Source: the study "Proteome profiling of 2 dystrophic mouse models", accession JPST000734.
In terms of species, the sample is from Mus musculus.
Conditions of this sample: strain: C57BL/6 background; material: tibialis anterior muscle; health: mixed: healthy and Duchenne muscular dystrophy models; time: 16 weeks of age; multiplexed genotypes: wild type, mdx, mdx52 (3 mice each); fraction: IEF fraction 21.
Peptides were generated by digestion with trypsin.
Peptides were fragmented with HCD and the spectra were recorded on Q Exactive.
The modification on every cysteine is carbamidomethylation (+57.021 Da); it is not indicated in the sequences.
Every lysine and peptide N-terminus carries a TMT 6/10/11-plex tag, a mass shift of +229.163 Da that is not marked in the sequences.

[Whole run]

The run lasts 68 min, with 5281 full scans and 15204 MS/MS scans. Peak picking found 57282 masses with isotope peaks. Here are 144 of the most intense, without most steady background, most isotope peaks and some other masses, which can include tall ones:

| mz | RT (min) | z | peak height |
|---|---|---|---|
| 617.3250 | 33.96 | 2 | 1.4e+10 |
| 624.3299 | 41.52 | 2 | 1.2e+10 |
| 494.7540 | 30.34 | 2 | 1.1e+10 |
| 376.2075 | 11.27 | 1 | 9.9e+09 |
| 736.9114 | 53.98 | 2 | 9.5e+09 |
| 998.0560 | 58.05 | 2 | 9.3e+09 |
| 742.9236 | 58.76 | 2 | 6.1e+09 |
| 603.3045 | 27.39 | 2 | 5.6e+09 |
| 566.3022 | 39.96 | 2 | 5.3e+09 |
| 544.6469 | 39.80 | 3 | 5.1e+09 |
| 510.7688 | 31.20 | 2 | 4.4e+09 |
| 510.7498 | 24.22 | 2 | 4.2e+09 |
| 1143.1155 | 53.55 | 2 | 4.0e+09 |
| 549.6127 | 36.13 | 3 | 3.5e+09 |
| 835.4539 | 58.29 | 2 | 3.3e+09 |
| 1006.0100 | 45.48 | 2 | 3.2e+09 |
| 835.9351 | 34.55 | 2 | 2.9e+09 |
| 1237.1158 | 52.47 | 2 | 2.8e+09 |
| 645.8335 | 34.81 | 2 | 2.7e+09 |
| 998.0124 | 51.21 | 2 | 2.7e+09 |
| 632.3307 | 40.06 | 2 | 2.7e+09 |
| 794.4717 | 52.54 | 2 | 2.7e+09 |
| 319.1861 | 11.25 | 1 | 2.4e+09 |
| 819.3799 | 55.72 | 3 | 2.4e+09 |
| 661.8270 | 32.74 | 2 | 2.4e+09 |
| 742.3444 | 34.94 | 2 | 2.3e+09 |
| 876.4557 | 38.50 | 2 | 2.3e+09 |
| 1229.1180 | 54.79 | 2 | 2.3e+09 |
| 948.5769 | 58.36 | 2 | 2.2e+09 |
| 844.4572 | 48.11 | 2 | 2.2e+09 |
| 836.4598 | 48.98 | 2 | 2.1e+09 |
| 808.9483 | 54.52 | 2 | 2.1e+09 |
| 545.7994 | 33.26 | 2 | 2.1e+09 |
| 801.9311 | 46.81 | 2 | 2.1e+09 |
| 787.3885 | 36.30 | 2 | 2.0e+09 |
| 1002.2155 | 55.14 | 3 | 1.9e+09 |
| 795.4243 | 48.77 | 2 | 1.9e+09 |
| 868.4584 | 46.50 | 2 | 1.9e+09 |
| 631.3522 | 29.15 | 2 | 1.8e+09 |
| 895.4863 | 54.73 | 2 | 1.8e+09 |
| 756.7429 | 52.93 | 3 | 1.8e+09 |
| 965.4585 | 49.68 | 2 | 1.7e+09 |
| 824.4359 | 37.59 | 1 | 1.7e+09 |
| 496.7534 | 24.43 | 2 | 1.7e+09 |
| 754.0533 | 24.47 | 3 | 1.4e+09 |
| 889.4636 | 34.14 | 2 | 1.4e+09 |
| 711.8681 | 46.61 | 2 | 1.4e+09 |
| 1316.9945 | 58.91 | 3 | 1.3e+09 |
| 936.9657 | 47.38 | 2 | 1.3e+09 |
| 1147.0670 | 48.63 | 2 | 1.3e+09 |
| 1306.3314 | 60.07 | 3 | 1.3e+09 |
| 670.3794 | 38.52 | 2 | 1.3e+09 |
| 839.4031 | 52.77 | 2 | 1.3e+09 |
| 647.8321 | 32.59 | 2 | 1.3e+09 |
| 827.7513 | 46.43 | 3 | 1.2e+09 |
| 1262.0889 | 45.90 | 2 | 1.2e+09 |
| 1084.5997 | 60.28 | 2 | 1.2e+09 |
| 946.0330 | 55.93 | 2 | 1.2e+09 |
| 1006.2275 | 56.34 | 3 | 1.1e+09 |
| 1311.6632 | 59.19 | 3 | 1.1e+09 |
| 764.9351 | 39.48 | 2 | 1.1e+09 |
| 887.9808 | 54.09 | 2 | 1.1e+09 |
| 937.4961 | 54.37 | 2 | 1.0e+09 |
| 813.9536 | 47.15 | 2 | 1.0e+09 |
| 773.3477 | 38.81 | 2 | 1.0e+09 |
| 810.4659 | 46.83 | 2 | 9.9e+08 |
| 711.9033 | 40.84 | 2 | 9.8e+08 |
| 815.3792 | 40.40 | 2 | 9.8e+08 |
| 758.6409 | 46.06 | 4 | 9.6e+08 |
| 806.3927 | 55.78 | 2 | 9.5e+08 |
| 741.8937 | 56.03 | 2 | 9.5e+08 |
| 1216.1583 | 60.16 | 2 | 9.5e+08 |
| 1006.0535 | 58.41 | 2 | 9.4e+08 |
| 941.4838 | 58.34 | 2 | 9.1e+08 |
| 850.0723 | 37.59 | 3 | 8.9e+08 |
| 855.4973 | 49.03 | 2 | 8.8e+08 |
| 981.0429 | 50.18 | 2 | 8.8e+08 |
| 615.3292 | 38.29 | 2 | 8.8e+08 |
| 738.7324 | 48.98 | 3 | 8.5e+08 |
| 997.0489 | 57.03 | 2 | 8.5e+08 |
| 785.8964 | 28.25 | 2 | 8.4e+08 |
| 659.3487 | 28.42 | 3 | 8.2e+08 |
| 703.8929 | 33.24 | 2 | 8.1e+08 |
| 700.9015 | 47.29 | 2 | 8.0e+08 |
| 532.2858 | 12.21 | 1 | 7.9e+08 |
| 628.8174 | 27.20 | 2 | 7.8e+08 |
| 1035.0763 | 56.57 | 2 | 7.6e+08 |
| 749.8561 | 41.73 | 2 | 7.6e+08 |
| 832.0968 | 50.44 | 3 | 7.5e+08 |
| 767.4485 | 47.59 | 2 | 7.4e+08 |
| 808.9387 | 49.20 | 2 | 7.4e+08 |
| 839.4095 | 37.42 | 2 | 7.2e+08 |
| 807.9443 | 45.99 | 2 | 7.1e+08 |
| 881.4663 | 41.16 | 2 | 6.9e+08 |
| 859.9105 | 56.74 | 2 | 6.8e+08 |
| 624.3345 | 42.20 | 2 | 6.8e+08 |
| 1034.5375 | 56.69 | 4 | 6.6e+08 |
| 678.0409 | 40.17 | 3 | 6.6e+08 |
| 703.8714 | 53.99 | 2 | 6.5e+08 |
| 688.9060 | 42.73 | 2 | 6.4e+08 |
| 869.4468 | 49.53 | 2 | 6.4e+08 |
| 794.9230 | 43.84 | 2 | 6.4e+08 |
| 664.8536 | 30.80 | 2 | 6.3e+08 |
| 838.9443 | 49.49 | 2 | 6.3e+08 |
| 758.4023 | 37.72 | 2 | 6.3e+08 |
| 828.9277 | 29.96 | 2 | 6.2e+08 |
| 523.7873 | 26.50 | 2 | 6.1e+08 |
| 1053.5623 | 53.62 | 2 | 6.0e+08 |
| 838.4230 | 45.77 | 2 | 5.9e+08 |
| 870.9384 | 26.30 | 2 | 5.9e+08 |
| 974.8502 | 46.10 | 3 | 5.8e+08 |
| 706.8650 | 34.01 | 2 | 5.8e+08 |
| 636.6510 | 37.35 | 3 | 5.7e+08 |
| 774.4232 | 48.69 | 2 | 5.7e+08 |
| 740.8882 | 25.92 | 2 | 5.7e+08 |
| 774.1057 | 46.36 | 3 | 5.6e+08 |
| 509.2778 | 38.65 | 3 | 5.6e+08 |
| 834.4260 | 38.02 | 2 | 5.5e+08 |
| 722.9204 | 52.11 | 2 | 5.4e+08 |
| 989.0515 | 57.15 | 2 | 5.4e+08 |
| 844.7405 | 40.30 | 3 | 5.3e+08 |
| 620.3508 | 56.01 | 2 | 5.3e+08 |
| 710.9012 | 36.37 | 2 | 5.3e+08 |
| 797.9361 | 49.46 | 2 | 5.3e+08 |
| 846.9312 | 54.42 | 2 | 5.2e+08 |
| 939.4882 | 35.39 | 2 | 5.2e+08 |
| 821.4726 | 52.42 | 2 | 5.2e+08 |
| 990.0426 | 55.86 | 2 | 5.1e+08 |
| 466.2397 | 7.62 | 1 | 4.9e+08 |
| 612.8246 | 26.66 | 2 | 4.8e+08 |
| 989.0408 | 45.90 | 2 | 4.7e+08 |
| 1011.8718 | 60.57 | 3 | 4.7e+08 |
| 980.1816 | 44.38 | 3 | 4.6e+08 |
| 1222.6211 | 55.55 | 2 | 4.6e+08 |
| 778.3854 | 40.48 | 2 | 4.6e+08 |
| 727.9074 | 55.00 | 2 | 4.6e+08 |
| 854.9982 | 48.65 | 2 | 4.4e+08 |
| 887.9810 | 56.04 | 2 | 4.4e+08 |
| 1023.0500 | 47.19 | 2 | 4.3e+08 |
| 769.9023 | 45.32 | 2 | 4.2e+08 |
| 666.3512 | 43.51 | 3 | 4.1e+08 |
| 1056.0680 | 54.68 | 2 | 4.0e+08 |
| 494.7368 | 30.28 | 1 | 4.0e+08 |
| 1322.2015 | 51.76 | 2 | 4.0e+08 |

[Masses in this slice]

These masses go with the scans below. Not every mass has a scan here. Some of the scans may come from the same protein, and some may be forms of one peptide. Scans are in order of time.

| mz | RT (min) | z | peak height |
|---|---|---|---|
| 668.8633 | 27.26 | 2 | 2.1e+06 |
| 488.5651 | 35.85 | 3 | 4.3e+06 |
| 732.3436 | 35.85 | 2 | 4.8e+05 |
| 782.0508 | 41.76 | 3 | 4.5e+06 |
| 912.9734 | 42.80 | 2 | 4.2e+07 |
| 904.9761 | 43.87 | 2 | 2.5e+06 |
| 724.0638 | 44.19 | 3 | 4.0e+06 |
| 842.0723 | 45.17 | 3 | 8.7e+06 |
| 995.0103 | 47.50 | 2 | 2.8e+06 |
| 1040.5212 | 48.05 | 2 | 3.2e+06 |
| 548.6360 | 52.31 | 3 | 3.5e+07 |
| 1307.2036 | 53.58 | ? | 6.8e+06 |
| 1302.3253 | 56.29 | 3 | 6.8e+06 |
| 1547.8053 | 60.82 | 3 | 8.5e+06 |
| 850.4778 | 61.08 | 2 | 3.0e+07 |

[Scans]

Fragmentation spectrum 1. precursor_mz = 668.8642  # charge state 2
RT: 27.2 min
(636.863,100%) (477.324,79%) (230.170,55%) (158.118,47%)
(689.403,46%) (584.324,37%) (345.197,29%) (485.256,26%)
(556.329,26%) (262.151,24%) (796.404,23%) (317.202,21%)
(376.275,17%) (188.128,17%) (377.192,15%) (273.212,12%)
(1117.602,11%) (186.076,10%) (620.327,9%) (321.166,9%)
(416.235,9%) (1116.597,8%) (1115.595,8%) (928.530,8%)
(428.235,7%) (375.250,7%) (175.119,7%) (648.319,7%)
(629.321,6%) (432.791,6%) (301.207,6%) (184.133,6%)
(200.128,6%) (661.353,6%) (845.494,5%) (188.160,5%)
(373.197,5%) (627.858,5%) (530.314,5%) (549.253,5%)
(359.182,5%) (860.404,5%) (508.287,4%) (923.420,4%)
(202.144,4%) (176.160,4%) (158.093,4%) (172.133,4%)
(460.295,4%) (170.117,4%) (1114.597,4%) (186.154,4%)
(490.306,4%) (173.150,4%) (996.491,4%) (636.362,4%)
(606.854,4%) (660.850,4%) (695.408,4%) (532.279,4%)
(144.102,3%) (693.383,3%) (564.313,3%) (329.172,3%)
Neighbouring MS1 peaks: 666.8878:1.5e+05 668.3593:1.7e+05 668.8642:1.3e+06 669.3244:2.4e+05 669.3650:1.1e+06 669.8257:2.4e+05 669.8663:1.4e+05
Proposed peptide: DM(+15.99)GVPDTK, 0.99
Interpreted peaks: {"whole tag": 230.170, "a1": 317.202, "b1": 345.197, "y1": 376.275, "b2-CH4SO": 428.235, "y2-NH3": 460.295, "y2": 477.324, "b3-CH4SO": 485.256, "b3": 549.253, "b4-CH4SO": 584.324, "a4": 620.327, "p-CH4SO^2+": 636.863, "b4": 648.319, "y4": 689.403, "b6-CH4SO": 796.404, "y6": 845.494, "b6": 860.404, "y7-CH4SO": 928.530}

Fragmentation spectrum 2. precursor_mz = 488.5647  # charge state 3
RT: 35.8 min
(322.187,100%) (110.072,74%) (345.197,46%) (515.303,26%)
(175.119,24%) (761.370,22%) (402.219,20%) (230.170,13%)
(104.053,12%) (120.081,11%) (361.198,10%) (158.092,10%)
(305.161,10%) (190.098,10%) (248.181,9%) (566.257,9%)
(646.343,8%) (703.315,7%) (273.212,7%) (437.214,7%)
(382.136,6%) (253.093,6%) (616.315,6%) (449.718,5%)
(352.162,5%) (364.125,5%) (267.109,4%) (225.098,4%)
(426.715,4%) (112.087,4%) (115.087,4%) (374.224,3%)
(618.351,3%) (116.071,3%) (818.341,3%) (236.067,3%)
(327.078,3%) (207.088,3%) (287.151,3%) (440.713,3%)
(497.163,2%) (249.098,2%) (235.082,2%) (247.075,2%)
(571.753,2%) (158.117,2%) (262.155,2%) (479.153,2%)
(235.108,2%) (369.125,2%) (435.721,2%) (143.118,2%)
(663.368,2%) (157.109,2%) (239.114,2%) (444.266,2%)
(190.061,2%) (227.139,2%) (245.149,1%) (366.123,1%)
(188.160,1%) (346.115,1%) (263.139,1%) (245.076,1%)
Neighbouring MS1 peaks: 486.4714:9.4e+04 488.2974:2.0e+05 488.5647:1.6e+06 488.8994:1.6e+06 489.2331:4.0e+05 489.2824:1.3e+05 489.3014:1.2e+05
Proposed peptide: N(+0.98)GLMDHEDFR, 0.99
Interpreted peaks: {"Imm-M": 104.053, "Imm-H": 110.072, "Imm-R-NH3": 112.087, "Imm-F": 120.081, "y1-H2O": 157.109, "y1-NH3": 158.092, "y1": 175.119, "DH-CO internal": 225.098, "whole tag": 230.170, "HE-CO internal": 239.114, "ED internal": 245.076, "MD internal": 247.075, "HE-H2O internal": 249.098, "DH internal": 253.093, "HE internal": 267.109, "y2-NH3": 305.161, "y2": 322.187, "b1": 345.197, "y5^2+": 352.162, "DHE-H2O internal": 364.125, "a2": 374.224, "DHE internal": 382.136, "b2": 402.219, "y3": 437.214, "b6-H2O^2+": 440.713, "b6^2+": 449.718, "DHED internal": 497.163, "b3": 515.303, "y4": 566.257, "b8^2+": 571.753, "a4": 618.351, "b4": 646.343, "y5": 703.315, "b5": 761.370, "y6": 818.341}

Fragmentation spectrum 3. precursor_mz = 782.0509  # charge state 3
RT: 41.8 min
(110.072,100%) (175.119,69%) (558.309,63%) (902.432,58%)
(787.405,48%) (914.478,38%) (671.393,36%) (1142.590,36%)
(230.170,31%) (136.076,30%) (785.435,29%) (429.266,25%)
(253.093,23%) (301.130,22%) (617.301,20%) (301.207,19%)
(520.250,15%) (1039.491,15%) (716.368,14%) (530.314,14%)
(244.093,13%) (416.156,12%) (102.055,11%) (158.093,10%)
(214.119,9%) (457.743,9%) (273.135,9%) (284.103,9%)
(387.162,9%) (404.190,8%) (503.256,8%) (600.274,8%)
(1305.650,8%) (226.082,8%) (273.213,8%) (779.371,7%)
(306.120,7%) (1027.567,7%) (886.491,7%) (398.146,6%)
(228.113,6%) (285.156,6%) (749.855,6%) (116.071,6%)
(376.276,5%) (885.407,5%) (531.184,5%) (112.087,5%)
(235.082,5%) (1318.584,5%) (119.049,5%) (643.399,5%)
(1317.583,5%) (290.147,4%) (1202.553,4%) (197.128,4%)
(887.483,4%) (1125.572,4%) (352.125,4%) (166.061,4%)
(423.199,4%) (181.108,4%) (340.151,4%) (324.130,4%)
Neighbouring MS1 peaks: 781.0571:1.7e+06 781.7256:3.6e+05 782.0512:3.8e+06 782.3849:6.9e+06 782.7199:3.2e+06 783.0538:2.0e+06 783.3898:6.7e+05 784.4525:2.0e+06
Proposed peptide: AQELNELDYHDAVNVNDR, 0.99
Interpreted peaks: {"Imm-E": 102.055, "Imm-H": 110.072, "Imm-R-NH3": 112.087, "Imm-Y": 136.076, "y1-NH3": 158.093, "y1": 175.119, "VN internal": 214.119, "NE-H2O internal": 226.082, "whole tag": 230.170, "NE internal": 244.093, "HD internal": 253.093, "YH-CO internal": 273.135, "a1": 273.213, "AVN internal": 285.156, "y2": 290.147, "YH internal": 301.130, "b1": 301.207, "HDA internal": 324.130, "y3-NH3": 387.162, "y3": 404.190, "DYH internal": 416.156, "HDAV internal": 423.199, "b2": 429.266, "y4": 503.256, "y9^2+": 520.250, "a3": 530.314, "DYHD internal": 531.184, "b3": 558.309, "y5-NH3": 600.274, "y5": 617.301, "a4": 643.399, "b4": 671.393, "y6": 716.368, "b11^2+": 779.371, "b5": 785.435, "y7": 787.405, "y8-NH3": 885.407, "y8": 902.432, "b6": 914.478, "b7": 1027.567, "y9": 1039.491, "b8-NH3": 1125.572, "b8": 1142.590, "y10": 1202.553, "b9": 1305.650, "y11": 1317.583, "y11 iso1": 1318.584}

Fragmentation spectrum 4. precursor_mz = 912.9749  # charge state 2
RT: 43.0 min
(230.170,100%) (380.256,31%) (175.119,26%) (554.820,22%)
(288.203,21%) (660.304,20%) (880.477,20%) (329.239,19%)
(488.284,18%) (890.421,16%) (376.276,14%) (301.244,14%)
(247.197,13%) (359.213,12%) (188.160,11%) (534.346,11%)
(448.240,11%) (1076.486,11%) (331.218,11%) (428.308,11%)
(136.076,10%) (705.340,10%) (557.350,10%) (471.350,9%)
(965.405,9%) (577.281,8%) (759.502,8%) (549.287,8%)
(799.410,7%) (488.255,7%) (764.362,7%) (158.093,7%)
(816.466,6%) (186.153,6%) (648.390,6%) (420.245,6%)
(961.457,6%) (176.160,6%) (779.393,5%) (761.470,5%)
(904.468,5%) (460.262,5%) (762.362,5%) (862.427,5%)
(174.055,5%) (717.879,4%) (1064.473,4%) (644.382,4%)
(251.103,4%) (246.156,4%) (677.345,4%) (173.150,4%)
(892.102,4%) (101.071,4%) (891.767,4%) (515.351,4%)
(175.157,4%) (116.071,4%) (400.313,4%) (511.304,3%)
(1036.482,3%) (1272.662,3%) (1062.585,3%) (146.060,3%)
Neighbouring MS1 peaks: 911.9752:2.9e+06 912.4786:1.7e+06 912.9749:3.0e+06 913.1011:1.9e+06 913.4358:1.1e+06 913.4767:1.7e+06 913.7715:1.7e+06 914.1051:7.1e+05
Proposed peptide: EEGDSW(+31.99)VLNGTK, 0.85
Interpreted peaks: {"whole tag": 230.170, "a1": 331.218, "b1": 359.213, "y1": 376.276, "a2": 460.262, "b2": 488.255, "y3": 534.346, "y4": 648.390, "b4": 660.304, "y5": 761.470, "b6": 965.405, "a7": 1036.482, "b7": 1064.473}

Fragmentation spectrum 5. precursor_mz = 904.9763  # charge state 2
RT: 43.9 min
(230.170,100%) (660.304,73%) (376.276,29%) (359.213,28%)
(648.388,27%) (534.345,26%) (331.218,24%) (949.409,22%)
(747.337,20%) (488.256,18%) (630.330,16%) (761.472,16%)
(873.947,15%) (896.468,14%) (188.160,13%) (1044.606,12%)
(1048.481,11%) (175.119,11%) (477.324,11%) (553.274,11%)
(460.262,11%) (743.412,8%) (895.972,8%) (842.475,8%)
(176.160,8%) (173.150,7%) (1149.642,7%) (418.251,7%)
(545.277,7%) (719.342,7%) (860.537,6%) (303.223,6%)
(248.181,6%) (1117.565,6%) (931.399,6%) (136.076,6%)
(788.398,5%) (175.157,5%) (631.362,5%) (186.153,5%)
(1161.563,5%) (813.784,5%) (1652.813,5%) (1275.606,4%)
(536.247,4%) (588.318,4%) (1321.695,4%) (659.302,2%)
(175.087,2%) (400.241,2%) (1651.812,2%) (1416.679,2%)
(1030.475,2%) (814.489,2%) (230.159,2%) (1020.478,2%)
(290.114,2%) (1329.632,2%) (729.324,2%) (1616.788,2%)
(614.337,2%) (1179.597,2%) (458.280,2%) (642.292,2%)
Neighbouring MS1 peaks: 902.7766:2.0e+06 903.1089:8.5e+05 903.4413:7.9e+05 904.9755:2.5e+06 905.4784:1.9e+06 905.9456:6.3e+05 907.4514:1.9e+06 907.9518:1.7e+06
Against scan 4, this peptide measures about 16.00 Da lighter. Recurring here: that scan's b1, b2, b4, y1, y3, y4 and y5. Shifted by that mass: that scan's b6 to 949.409, b7 to 1048.481.
Proposed peptide: EEGDSW(+15.99)VLNGTK, 0.90
Interpreted peaks: {"whole tag": 230.170, "SW(+15.99) internal": 290.114, "a1": 331.218, "b1": 359.213, "y1": 376.276, "a2": 460.262, "y2": 477.324, "b2": 488.256, "y3": 534.345, "b3": 545.277, "y4-NH3": 631.362, "b4-H2O": 642.292, "y4": 648.388, "b4": 660.304, "a5": 719.342, "b5-H2O": 729.324, "b5": 747.337, "y5": 761.472, "y6": 860.537, "p-H2O^2+": 895.972, "p-NH3^2+": 896.468, "b6-H2O": 931.399, "b6": 949.409, "a7": 1020.478, "b7-H2O": 1030.475, "y7-H2O": 1044.606, "b7": 1048.481, "y8": 1149.642, "b8": 1161.563, "b9": 1275.606, "y10": 1321.695}

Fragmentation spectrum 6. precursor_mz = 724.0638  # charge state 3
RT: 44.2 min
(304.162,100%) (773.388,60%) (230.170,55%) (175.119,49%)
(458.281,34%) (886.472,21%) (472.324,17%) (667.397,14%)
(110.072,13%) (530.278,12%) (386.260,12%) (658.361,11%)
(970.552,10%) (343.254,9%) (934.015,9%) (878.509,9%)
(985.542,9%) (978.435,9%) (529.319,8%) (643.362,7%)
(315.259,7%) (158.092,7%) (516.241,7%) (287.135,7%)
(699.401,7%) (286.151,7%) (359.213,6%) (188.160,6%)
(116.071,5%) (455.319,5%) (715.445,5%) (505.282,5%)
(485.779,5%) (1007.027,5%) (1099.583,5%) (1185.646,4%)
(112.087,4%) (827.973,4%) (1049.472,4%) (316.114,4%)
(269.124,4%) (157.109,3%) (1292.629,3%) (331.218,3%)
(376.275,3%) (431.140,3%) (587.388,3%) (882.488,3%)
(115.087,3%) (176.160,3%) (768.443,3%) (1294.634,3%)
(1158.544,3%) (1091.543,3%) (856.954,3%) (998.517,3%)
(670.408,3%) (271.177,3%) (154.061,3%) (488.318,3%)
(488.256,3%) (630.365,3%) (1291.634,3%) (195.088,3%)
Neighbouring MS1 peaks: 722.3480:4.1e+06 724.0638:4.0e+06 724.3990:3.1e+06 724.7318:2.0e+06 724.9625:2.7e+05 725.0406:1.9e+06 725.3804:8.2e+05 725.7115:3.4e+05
Proposed peptide: LDAEDIVNTPKPDER, 0.99
Interpreted peaks: {"Imm-R-NH3": 112.087, "y1-H2O": 157.109, "y1-NH3": 158.092, "y1": 175.119, "whole tag": 230.170, "y2-H2O": 286.151, "y2-NH3": 287.135, "y2": 304.162, "a1": 315.259, "DAE internal": 316.114, "b1": 343.254, "DAED internal": 431.140, "PK internal": 455.319, "b2": 458.281, "y6^2+": 485.779, "y4": 516.241, "b3": 529.319, "a4": 630.365, "b4": 658.361, "PKPD internal": 667.397, "NTPK internal": 670.408, "y10^2+": 699.401, "b5": 773.388, "b11^2+": 827.973, "y13^2+": 856.954, "b6": 886.472, "b13^2+": 934.015, "y6": 970.552, "b7": 985.542, "b8": 1099.583, "y8": 1185.646}

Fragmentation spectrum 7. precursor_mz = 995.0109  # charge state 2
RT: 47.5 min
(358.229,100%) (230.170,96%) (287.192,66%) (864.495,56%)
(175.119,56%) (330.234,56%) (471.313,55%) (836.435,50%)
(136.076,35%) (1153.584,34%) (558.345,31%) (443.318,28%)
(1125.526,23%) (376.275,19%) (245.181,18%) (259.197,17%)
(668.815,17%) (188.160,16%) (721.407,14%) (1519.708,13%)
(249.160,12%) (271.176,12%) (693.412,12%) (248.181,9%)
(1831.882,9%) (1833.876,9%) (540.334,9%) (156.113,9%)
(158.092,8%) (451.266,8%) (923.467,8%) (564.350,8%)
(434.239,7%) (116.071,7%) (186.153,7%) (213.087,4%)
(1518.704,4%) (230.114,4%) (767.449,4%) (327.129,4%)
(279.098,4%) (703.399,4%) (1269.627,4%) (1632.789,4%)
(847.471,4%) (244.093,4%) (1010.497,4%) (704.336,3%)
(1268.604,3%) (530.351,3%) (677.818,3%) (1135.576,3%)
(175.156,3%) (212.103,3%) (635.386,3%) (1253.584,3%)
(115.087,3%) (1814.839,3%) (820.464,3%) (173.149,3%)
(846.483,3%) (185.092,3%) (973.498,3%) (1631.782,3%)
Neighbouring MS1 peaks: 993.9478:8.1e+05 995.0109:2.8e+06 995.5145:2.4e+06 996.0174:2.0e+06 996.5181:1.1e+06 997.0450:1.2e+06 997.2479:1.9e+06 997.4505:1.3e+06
Proposed peptide: GAISYDSSDQTALYIR, 0.99
Interpreted peaks: {"Imm-Y": 136.076, "y1-NH3": 158.092, "y1": 175.119, "QT-H2O internal": 212.103, "QT internal": 230.114, "whole tag": 230.170, "DQ internal": 244.093, "a1": 259.197, "y2-NH3": 271.176, "YD internal": 279.098, "b1": 287.192, "a2": 330.234, "b2": 358.229, "y3-NH3": 434.239, "a3": 443.318, "y3": 451.266, "b3": 471.313, "a4": 530.351, "b4-H2O": 540.334, "b4": 558.345, "y4": 564.350, "y5": 635.386, "a5": 693.412, "b5-H2O": 703.399, "b5": 721.407, "b6": 836.435, "y7-H2O": 846.483, "y7-NH3": 847.471, "y7": 864.495, "b7": 923.467, "b8": 1010.497, "b9": 1125.526, "y10-H2O": 1135.576, "y10": 1153.584, "b10": 1253.584, "y11": 1268.604, "y13": 1518.704, "y14": 1631.782, "y14 iso1": 1632.789}

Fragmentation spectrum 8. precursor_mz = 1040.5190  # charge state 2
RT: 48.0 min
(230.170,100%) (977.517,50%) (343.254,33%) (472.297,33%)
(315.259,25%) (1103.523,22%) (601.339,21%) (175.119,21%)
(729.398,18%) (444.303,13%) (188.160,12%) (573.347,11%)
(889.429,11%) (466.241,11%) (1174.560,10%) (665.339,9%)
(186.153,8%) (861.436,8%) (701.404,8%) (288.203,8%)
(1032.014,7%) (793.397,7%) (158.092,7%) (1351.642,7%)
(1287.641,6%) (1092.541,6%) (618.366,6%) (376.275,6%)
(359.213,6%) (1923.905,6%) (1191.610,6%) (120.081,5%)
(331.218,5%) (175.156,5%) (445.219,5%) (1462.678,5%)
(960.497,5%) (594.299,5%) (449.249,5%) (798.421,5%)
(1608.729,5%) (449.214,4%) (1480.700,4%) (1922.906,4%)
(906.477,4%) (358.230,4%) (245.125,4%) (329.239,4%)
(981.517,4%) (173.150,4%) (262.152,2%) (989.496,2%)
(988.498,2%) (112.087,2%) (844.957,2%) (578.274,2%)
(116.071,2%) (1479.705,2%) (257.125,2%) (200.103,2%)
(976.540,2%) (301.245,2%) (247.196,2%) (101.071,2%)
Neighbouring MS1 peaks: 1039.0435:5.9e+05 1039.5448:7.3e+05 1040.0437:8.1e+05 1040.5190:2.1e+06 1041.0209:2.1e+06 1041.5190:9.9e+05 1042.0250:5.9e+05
Proposed peptide: LEEQCVDALQAQGFSR, 0.99
Interpreted peaks: {"Imm-Q": 101.071, "Imm-R-NH3": 112.087, "Imm-F": 120.081, "y1-NH3": 158.092, "y1": 175.119, "QA internal": 200.103, "whole tag": 230.170, "y2-NH3": 245.125, "AQG internal": 257.125, "y2": 262.152, "a1": 315.259, "b1": 343.254, "a2": 444.303, "y4-NH3": 449.214, "y4": 466.241, "b2": 472.297, "a3": 573.347, "y5": 594.299, "b3": 601.339, "y6": 665.339, "a4": 701.404, "b4": 729.398, "y7": 793.397, "a5": 861.436, "b5": 889.429, "y8": 906.477, "y9-NH3": 960.497, "y9": 977.517, "b6": 988.498, "b6 iso1": 989.496, "p-NH3^2+": 1032.014, "y10": 1092.541, "b7": 1103.523, "b8": 1174.560, "y11": 1191.610, "b9": 1287.641, "y12": 1351.642, "y13-NH3": 1462.678, "y13": 1479.705, "y14": 1608.729}

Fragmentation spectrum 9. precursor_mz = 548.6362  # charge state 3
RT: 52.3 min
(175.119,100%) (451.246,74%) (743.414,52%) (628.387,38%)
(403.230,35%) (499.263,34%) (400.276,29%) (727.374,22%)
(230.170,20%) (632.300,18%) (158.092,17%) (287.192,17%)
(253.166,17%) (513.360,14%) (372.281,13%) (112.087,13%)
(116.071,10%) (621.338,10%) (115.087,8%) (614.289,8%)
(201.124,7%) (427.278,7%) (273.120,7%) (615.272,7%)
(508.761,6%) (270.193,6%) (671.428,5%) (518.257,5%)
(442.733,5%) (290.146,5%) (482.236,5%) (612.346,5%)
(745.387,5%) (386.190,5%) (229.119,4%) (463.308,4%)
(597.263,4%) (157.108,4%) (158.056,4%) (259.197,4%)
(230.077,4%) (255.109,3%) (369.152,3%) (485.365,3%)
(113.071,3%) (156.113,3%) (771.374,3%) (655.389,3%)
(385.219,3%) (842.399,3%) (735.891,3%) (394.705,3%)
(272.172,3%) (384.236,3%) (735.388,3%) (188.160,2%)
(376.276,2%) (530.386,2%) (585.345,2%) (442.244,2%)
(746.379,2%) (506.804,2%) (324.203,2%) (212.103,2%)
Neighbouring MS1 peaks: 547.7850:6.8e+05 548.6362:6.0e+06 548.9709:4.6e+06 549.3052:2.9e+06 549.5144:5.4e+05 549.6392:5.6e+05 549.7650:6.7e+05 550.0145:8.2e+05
Proposed peptide: GLLDDLRNDLDR, 0.99
Interpreted peaks: {"Imm-R-NH3": 112.087, "y1-H2O": 157.108, "y1-NH3": 158.092, "y1": 175.119, "LD-CO internal": 201.124, "LD internal": 229.119, "ND internal": 230.077, "whole tag": 230.170, "a1": 259.197, "LR internal": 270.193, "y2-NH3": 273.120, "b1": 287.192, "y2": 290.146, "a2": 372.281, "LRN internal": 384.236, "y3-H2O": 385.219, "y6-NH3^2+": 386.190, "y6^2+": 394.705, "b2": 400.276, "y3": 403.230, "y7-H2O^2+": 442.244, "y7-NH3^2+": 442.733, "y7^2+": 451.246, "a3": 485.365, "DLRN internal": 499.263, "b7^2+": 506.804, "y8^2+": 508.761, "b3": 513.360, "y4": 518.257, "y5-H2O": 614.289, "y5-NH3": 615.272, "b9^2+": 621.338, "b4": 628.387, "y5": 632.300, "b11^2+": 735.388, "b11^2+ iso1": 735.891, "b5": 743.414, "y6-NH3": 771.374}

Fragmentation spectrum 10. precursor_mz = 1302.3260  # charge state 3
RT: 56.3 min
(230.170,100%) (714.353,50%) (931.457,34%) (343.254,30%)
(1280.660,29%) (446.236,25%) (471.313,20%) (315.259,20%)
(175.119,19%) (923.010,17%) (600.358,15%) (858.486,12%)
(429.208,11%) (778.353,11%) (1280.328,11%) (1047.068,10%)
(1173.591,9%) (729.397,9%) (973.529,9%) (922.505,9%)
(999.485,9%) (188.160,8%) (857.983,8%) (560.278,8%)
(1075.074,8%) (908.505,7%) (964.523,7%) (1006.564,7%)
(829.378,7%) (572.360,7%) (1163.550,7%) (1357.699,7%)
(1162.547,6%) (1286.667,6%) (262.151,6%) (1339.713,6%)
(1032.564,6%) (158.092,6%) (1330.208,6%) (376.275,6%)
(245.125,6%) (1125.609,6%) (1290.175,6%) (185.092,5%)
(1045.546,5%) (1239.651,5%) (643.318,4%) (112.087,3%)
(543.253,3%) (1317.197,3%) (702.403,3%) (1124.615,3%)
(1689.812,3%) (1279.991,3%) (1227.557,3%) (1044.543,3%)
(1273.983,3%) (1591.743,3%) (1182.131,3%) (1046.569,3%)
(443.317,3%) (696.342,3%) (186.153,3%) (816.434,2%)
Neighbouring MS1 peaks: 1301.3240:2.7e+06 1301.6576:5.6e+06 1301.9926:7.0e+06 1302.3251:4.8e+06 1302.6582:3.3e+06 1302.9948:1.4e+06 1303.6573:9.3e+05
Proposed peptide: LQEESDLELAKETFGVNNTVYGIDAM(+15.99)NPSSR as its M+3 isotope, 0.90
Interpreted peaks: {"Imm-R-NH3": 112.087, "y1-NH3": 158.092, "y1": 175.119, "PS internal": 185.092, "whole tag": 230.170, "y2-NH3": 245.125, "y2": 262.151, "a1": 315.259, "b1": 343.254, "y4-NH3": 429.208, "a2": 443.317, "y4": 446.236, "b2": 471.313, "y5-NH3": 543.253, "y5": 560.278, "a3": 572.360, "b3": 600.358, "y6-CH4SO": 643.318, "y7-CH4SO": 714.353, "b4": 729.397, "y7": 778.353, "b5": 816.434, "y8-CH4SO": 829.378, "b11^2+": 857.983, "b11^2+ iso1": 858.486, "b12^2+": 922.505, "b12^2+ iso1": 923.010, "b6": 931.457, "b13-NH3^2+": 964.523, "y10-CH4SO": 999.485, "b7": 1044.543, "b7 iso1": 1045.546, "b14^2+": 1046.569, "b14^2+ iso1": 1047.068, "b15^2+": 1075.074, "b16^2+": 1124.615, "y11-CH4SO": 1162.547, "y11-CH4SO iso1": 1163.550, "b8": 1173.591, "p-CH4SO^3+": 1279.991, "p-CH4SO^3+ iso1": 1280.328, "b19-NH3^2+": 1280.660, "b9": 1286.667, "b20-NH3^2+": 1330.208, "b10": 1357.699, "y16-CH4SO": 1689.812}

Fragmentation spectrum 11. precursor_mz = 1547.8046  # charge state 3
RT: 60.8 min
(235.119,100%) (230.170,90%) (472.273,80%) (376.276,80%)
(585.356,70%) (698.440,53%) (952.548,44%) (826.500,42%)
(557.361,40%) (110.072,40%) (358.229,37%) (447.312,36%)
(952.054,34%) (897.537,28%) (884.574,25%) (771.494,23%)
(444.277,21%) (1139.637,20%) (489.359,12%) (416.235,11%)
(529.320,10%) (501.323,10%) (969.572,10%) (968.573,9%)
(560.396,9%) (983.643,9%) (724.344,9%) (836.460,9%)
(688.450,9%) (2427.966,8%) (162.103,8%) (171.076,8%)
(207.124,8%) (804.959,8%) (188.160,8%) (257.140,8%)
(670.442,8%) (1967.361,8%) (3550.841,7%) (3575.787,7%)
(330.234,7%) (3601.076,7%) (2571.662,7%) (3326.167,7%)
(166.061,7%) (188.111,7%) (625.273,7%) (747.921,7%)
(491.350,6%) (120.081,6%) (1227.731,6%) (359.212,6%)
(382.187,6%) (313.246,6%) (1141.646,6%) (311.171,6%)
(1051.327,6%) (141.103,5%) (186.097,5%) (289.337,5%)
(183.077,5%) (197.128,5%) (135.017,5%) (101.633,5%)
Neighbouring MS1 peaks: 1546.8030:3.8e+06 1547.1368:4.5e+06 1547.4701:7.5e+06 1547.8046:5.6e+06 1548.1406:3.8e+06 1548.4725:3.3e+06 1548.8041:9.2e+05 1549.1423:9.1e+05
Proposed peptide: QNLLQAAGNVGQASGELLQQIGESDTDPHFQDVLM(+15.99)QLAK as its M+3 isotope, 0.80; QNLLQAAGNVGQASGELLQQIGESDTDP(+15.99)HFQDVLMQLAK as its M+3 isotope, 0.05
The doubt is over which residue is modified.
Interpreted peaks (first sequence): {"Imm-H": 110.072, "Imm-F": 120.081, "PH-CO internal": 207.124, "whole tag": 230.170, "PH internal": 235.119, "a1": 330.234, "b1": 358.229, "y1": 376.276, "PHF internal": 382.187, "a2": 444.277, "y2": 447.312, "b2": 472.273, "a3": 557.361, "y3": 560.396, "b3": 585.356, "PHFQD internal": 625.273, "y4-H2O": 670.442, "y4": 688.450, "b4": 698.440, "PHFQDV internal": 724.344, "y5-CH4SO": 771.494, "b5": 826.500, "y12^2+": 836.460, "y6-CH4SO": 884.574, "b6": 897.537, "b7": 968.573, "b7 iso1": 969.572, "y7-CH4SO": 983.643, "b9": 1139.637}

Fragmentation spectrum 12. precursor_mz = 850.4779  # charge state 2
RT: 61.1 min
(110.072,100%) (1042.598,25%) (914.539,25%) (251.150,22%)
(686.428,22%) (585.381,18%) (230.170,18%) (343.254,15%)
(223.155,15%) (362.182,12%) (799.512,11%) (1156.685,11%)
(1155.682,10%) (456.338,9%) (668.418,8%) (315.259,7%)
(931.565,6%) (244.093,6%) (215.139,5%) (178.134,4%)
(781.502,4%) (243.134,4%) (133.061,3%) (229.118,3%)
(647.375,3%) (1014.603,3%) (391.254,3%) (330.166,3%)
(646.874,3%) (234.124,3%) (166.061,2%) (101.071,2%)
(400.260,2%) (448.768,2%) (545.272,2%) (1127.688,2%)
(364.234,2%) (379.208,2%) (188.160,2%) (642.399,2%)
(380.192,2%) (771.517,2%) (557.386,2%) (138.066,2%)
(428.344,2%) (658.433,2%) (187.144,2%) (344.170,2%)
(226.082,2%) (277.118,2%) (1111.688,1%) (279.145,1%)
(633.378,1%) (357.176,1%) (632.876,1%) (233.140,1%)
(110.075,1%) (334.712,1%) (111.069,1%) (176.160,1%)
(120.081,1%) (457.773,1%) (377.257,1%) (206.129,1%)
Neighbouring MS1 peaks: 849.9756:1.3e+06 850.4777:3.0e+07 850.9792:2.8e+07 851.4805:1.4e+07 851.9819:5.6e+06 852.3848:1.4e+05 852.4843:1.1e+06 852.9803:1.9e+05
Proposed peptide: LLETIDQLHLEF, 0.99
Interpreted peaks: {"Imm-Q": 101.071, "Imm-H": 110.072, "Imm-F": 120.081, "TI-CO internal": 187.144, "TI internal": 215.139, "LH-CO internal": 223.155, "ID internal": 229.118, "whole tag": 230.170, "LE internal": 243.134, "DQ internal": 244.093, "LH internal": 251.150, "y2-H2O": 277.118, "a1": 315.259, "TID internal": 330.166, "b1": 343.254, "IDQ internal": 357.176, "HLE-H2O internal": 362.182, "LHL internal": 364.234, "QLH internal": 379.208, "HLE internal": 380.192, "a2": 428.344, "b2": 456.338, "y4": 545.272, "a3": 557.386, "b3": 585.381, "b9^2+": 646.874, "b9^2+ iso1": 647.375, "a4": 658.433, "b4-H2O": 668.418, "b4": 686.428, "a5": 771.517, "b5-H2O": 781.502, "b5": 799.512, "b6": 914.539, "a7": 1014.603, "b7": 1042.598, "a8": 1127.688, "b8": 1155.682, "b8 iso1": 1156.685}

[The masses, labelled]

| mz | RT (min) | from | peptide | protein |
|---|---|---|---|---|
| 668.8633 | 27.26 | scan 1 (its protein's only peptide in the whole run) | DM(+15.99)GVPDTK | Slc16a3 (rests on one peptide) |
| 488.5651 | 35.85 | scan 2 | N(+0.98)GLMDHEDFR | Actn2 |
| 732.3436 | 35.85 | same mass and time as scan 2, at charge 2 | N(+0.98)GLMDHEDFR | Actn2 |
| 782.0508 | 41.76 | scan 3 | AQELNELDYHDAVNVNDR | Actn2 |
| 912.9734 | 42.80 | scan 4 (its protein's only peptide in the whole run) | EEGDSW(+31.99)VLNGTK | Acads (rests on one peptide) |
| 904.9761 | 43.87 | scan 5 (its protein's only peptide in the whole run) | EEGDSW(+15.99)VLNGTK | Acads (rests on one peptide) |
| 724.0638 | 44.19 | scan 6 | LDAEDIVNTPKPDER | Actn2 |
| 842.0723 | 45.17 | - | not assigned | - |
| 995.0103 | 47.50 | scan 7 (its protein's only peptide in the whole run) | GAISYDSSDQTALYIR | Pde7a (rests on one peptide) |
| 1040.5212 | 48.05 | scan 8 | LEEQCVDALQAQGFSR | Oplah |
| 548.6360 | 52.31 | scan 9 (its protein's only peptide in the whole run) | GLLDDLRNDLDR | Ckap4 (rests on one peptide) |
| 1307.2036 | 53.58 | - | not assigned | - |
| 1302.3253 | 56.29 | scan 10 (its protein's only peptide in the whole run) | LQEESDLELAKETFGVNNTVYGIDAM(+15.99)NPSSR as its M+3 isotope | Eif3j1 (or a close relative) (rests on one peptide) |
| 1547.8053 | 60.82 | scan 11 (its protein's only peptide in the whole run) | QNLLQAAGNVGQASGELLQQIGESDTDPHFQDVLM(+15.99)QLAK as its M+3 isotope (site uncertain) | Tln1 (rests on one peptide) |
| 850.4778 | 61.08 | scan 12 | LLETIDQLHLEF | Actn2 |

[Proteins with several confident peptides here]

- Scans 2, 3, 6 and 12: 4 peptides of Alpha-actinin-2 (Actn2, Q9JI91). These scans cover residues 229-243, 465-482, 510-521 and 770-779 of its 894 residues.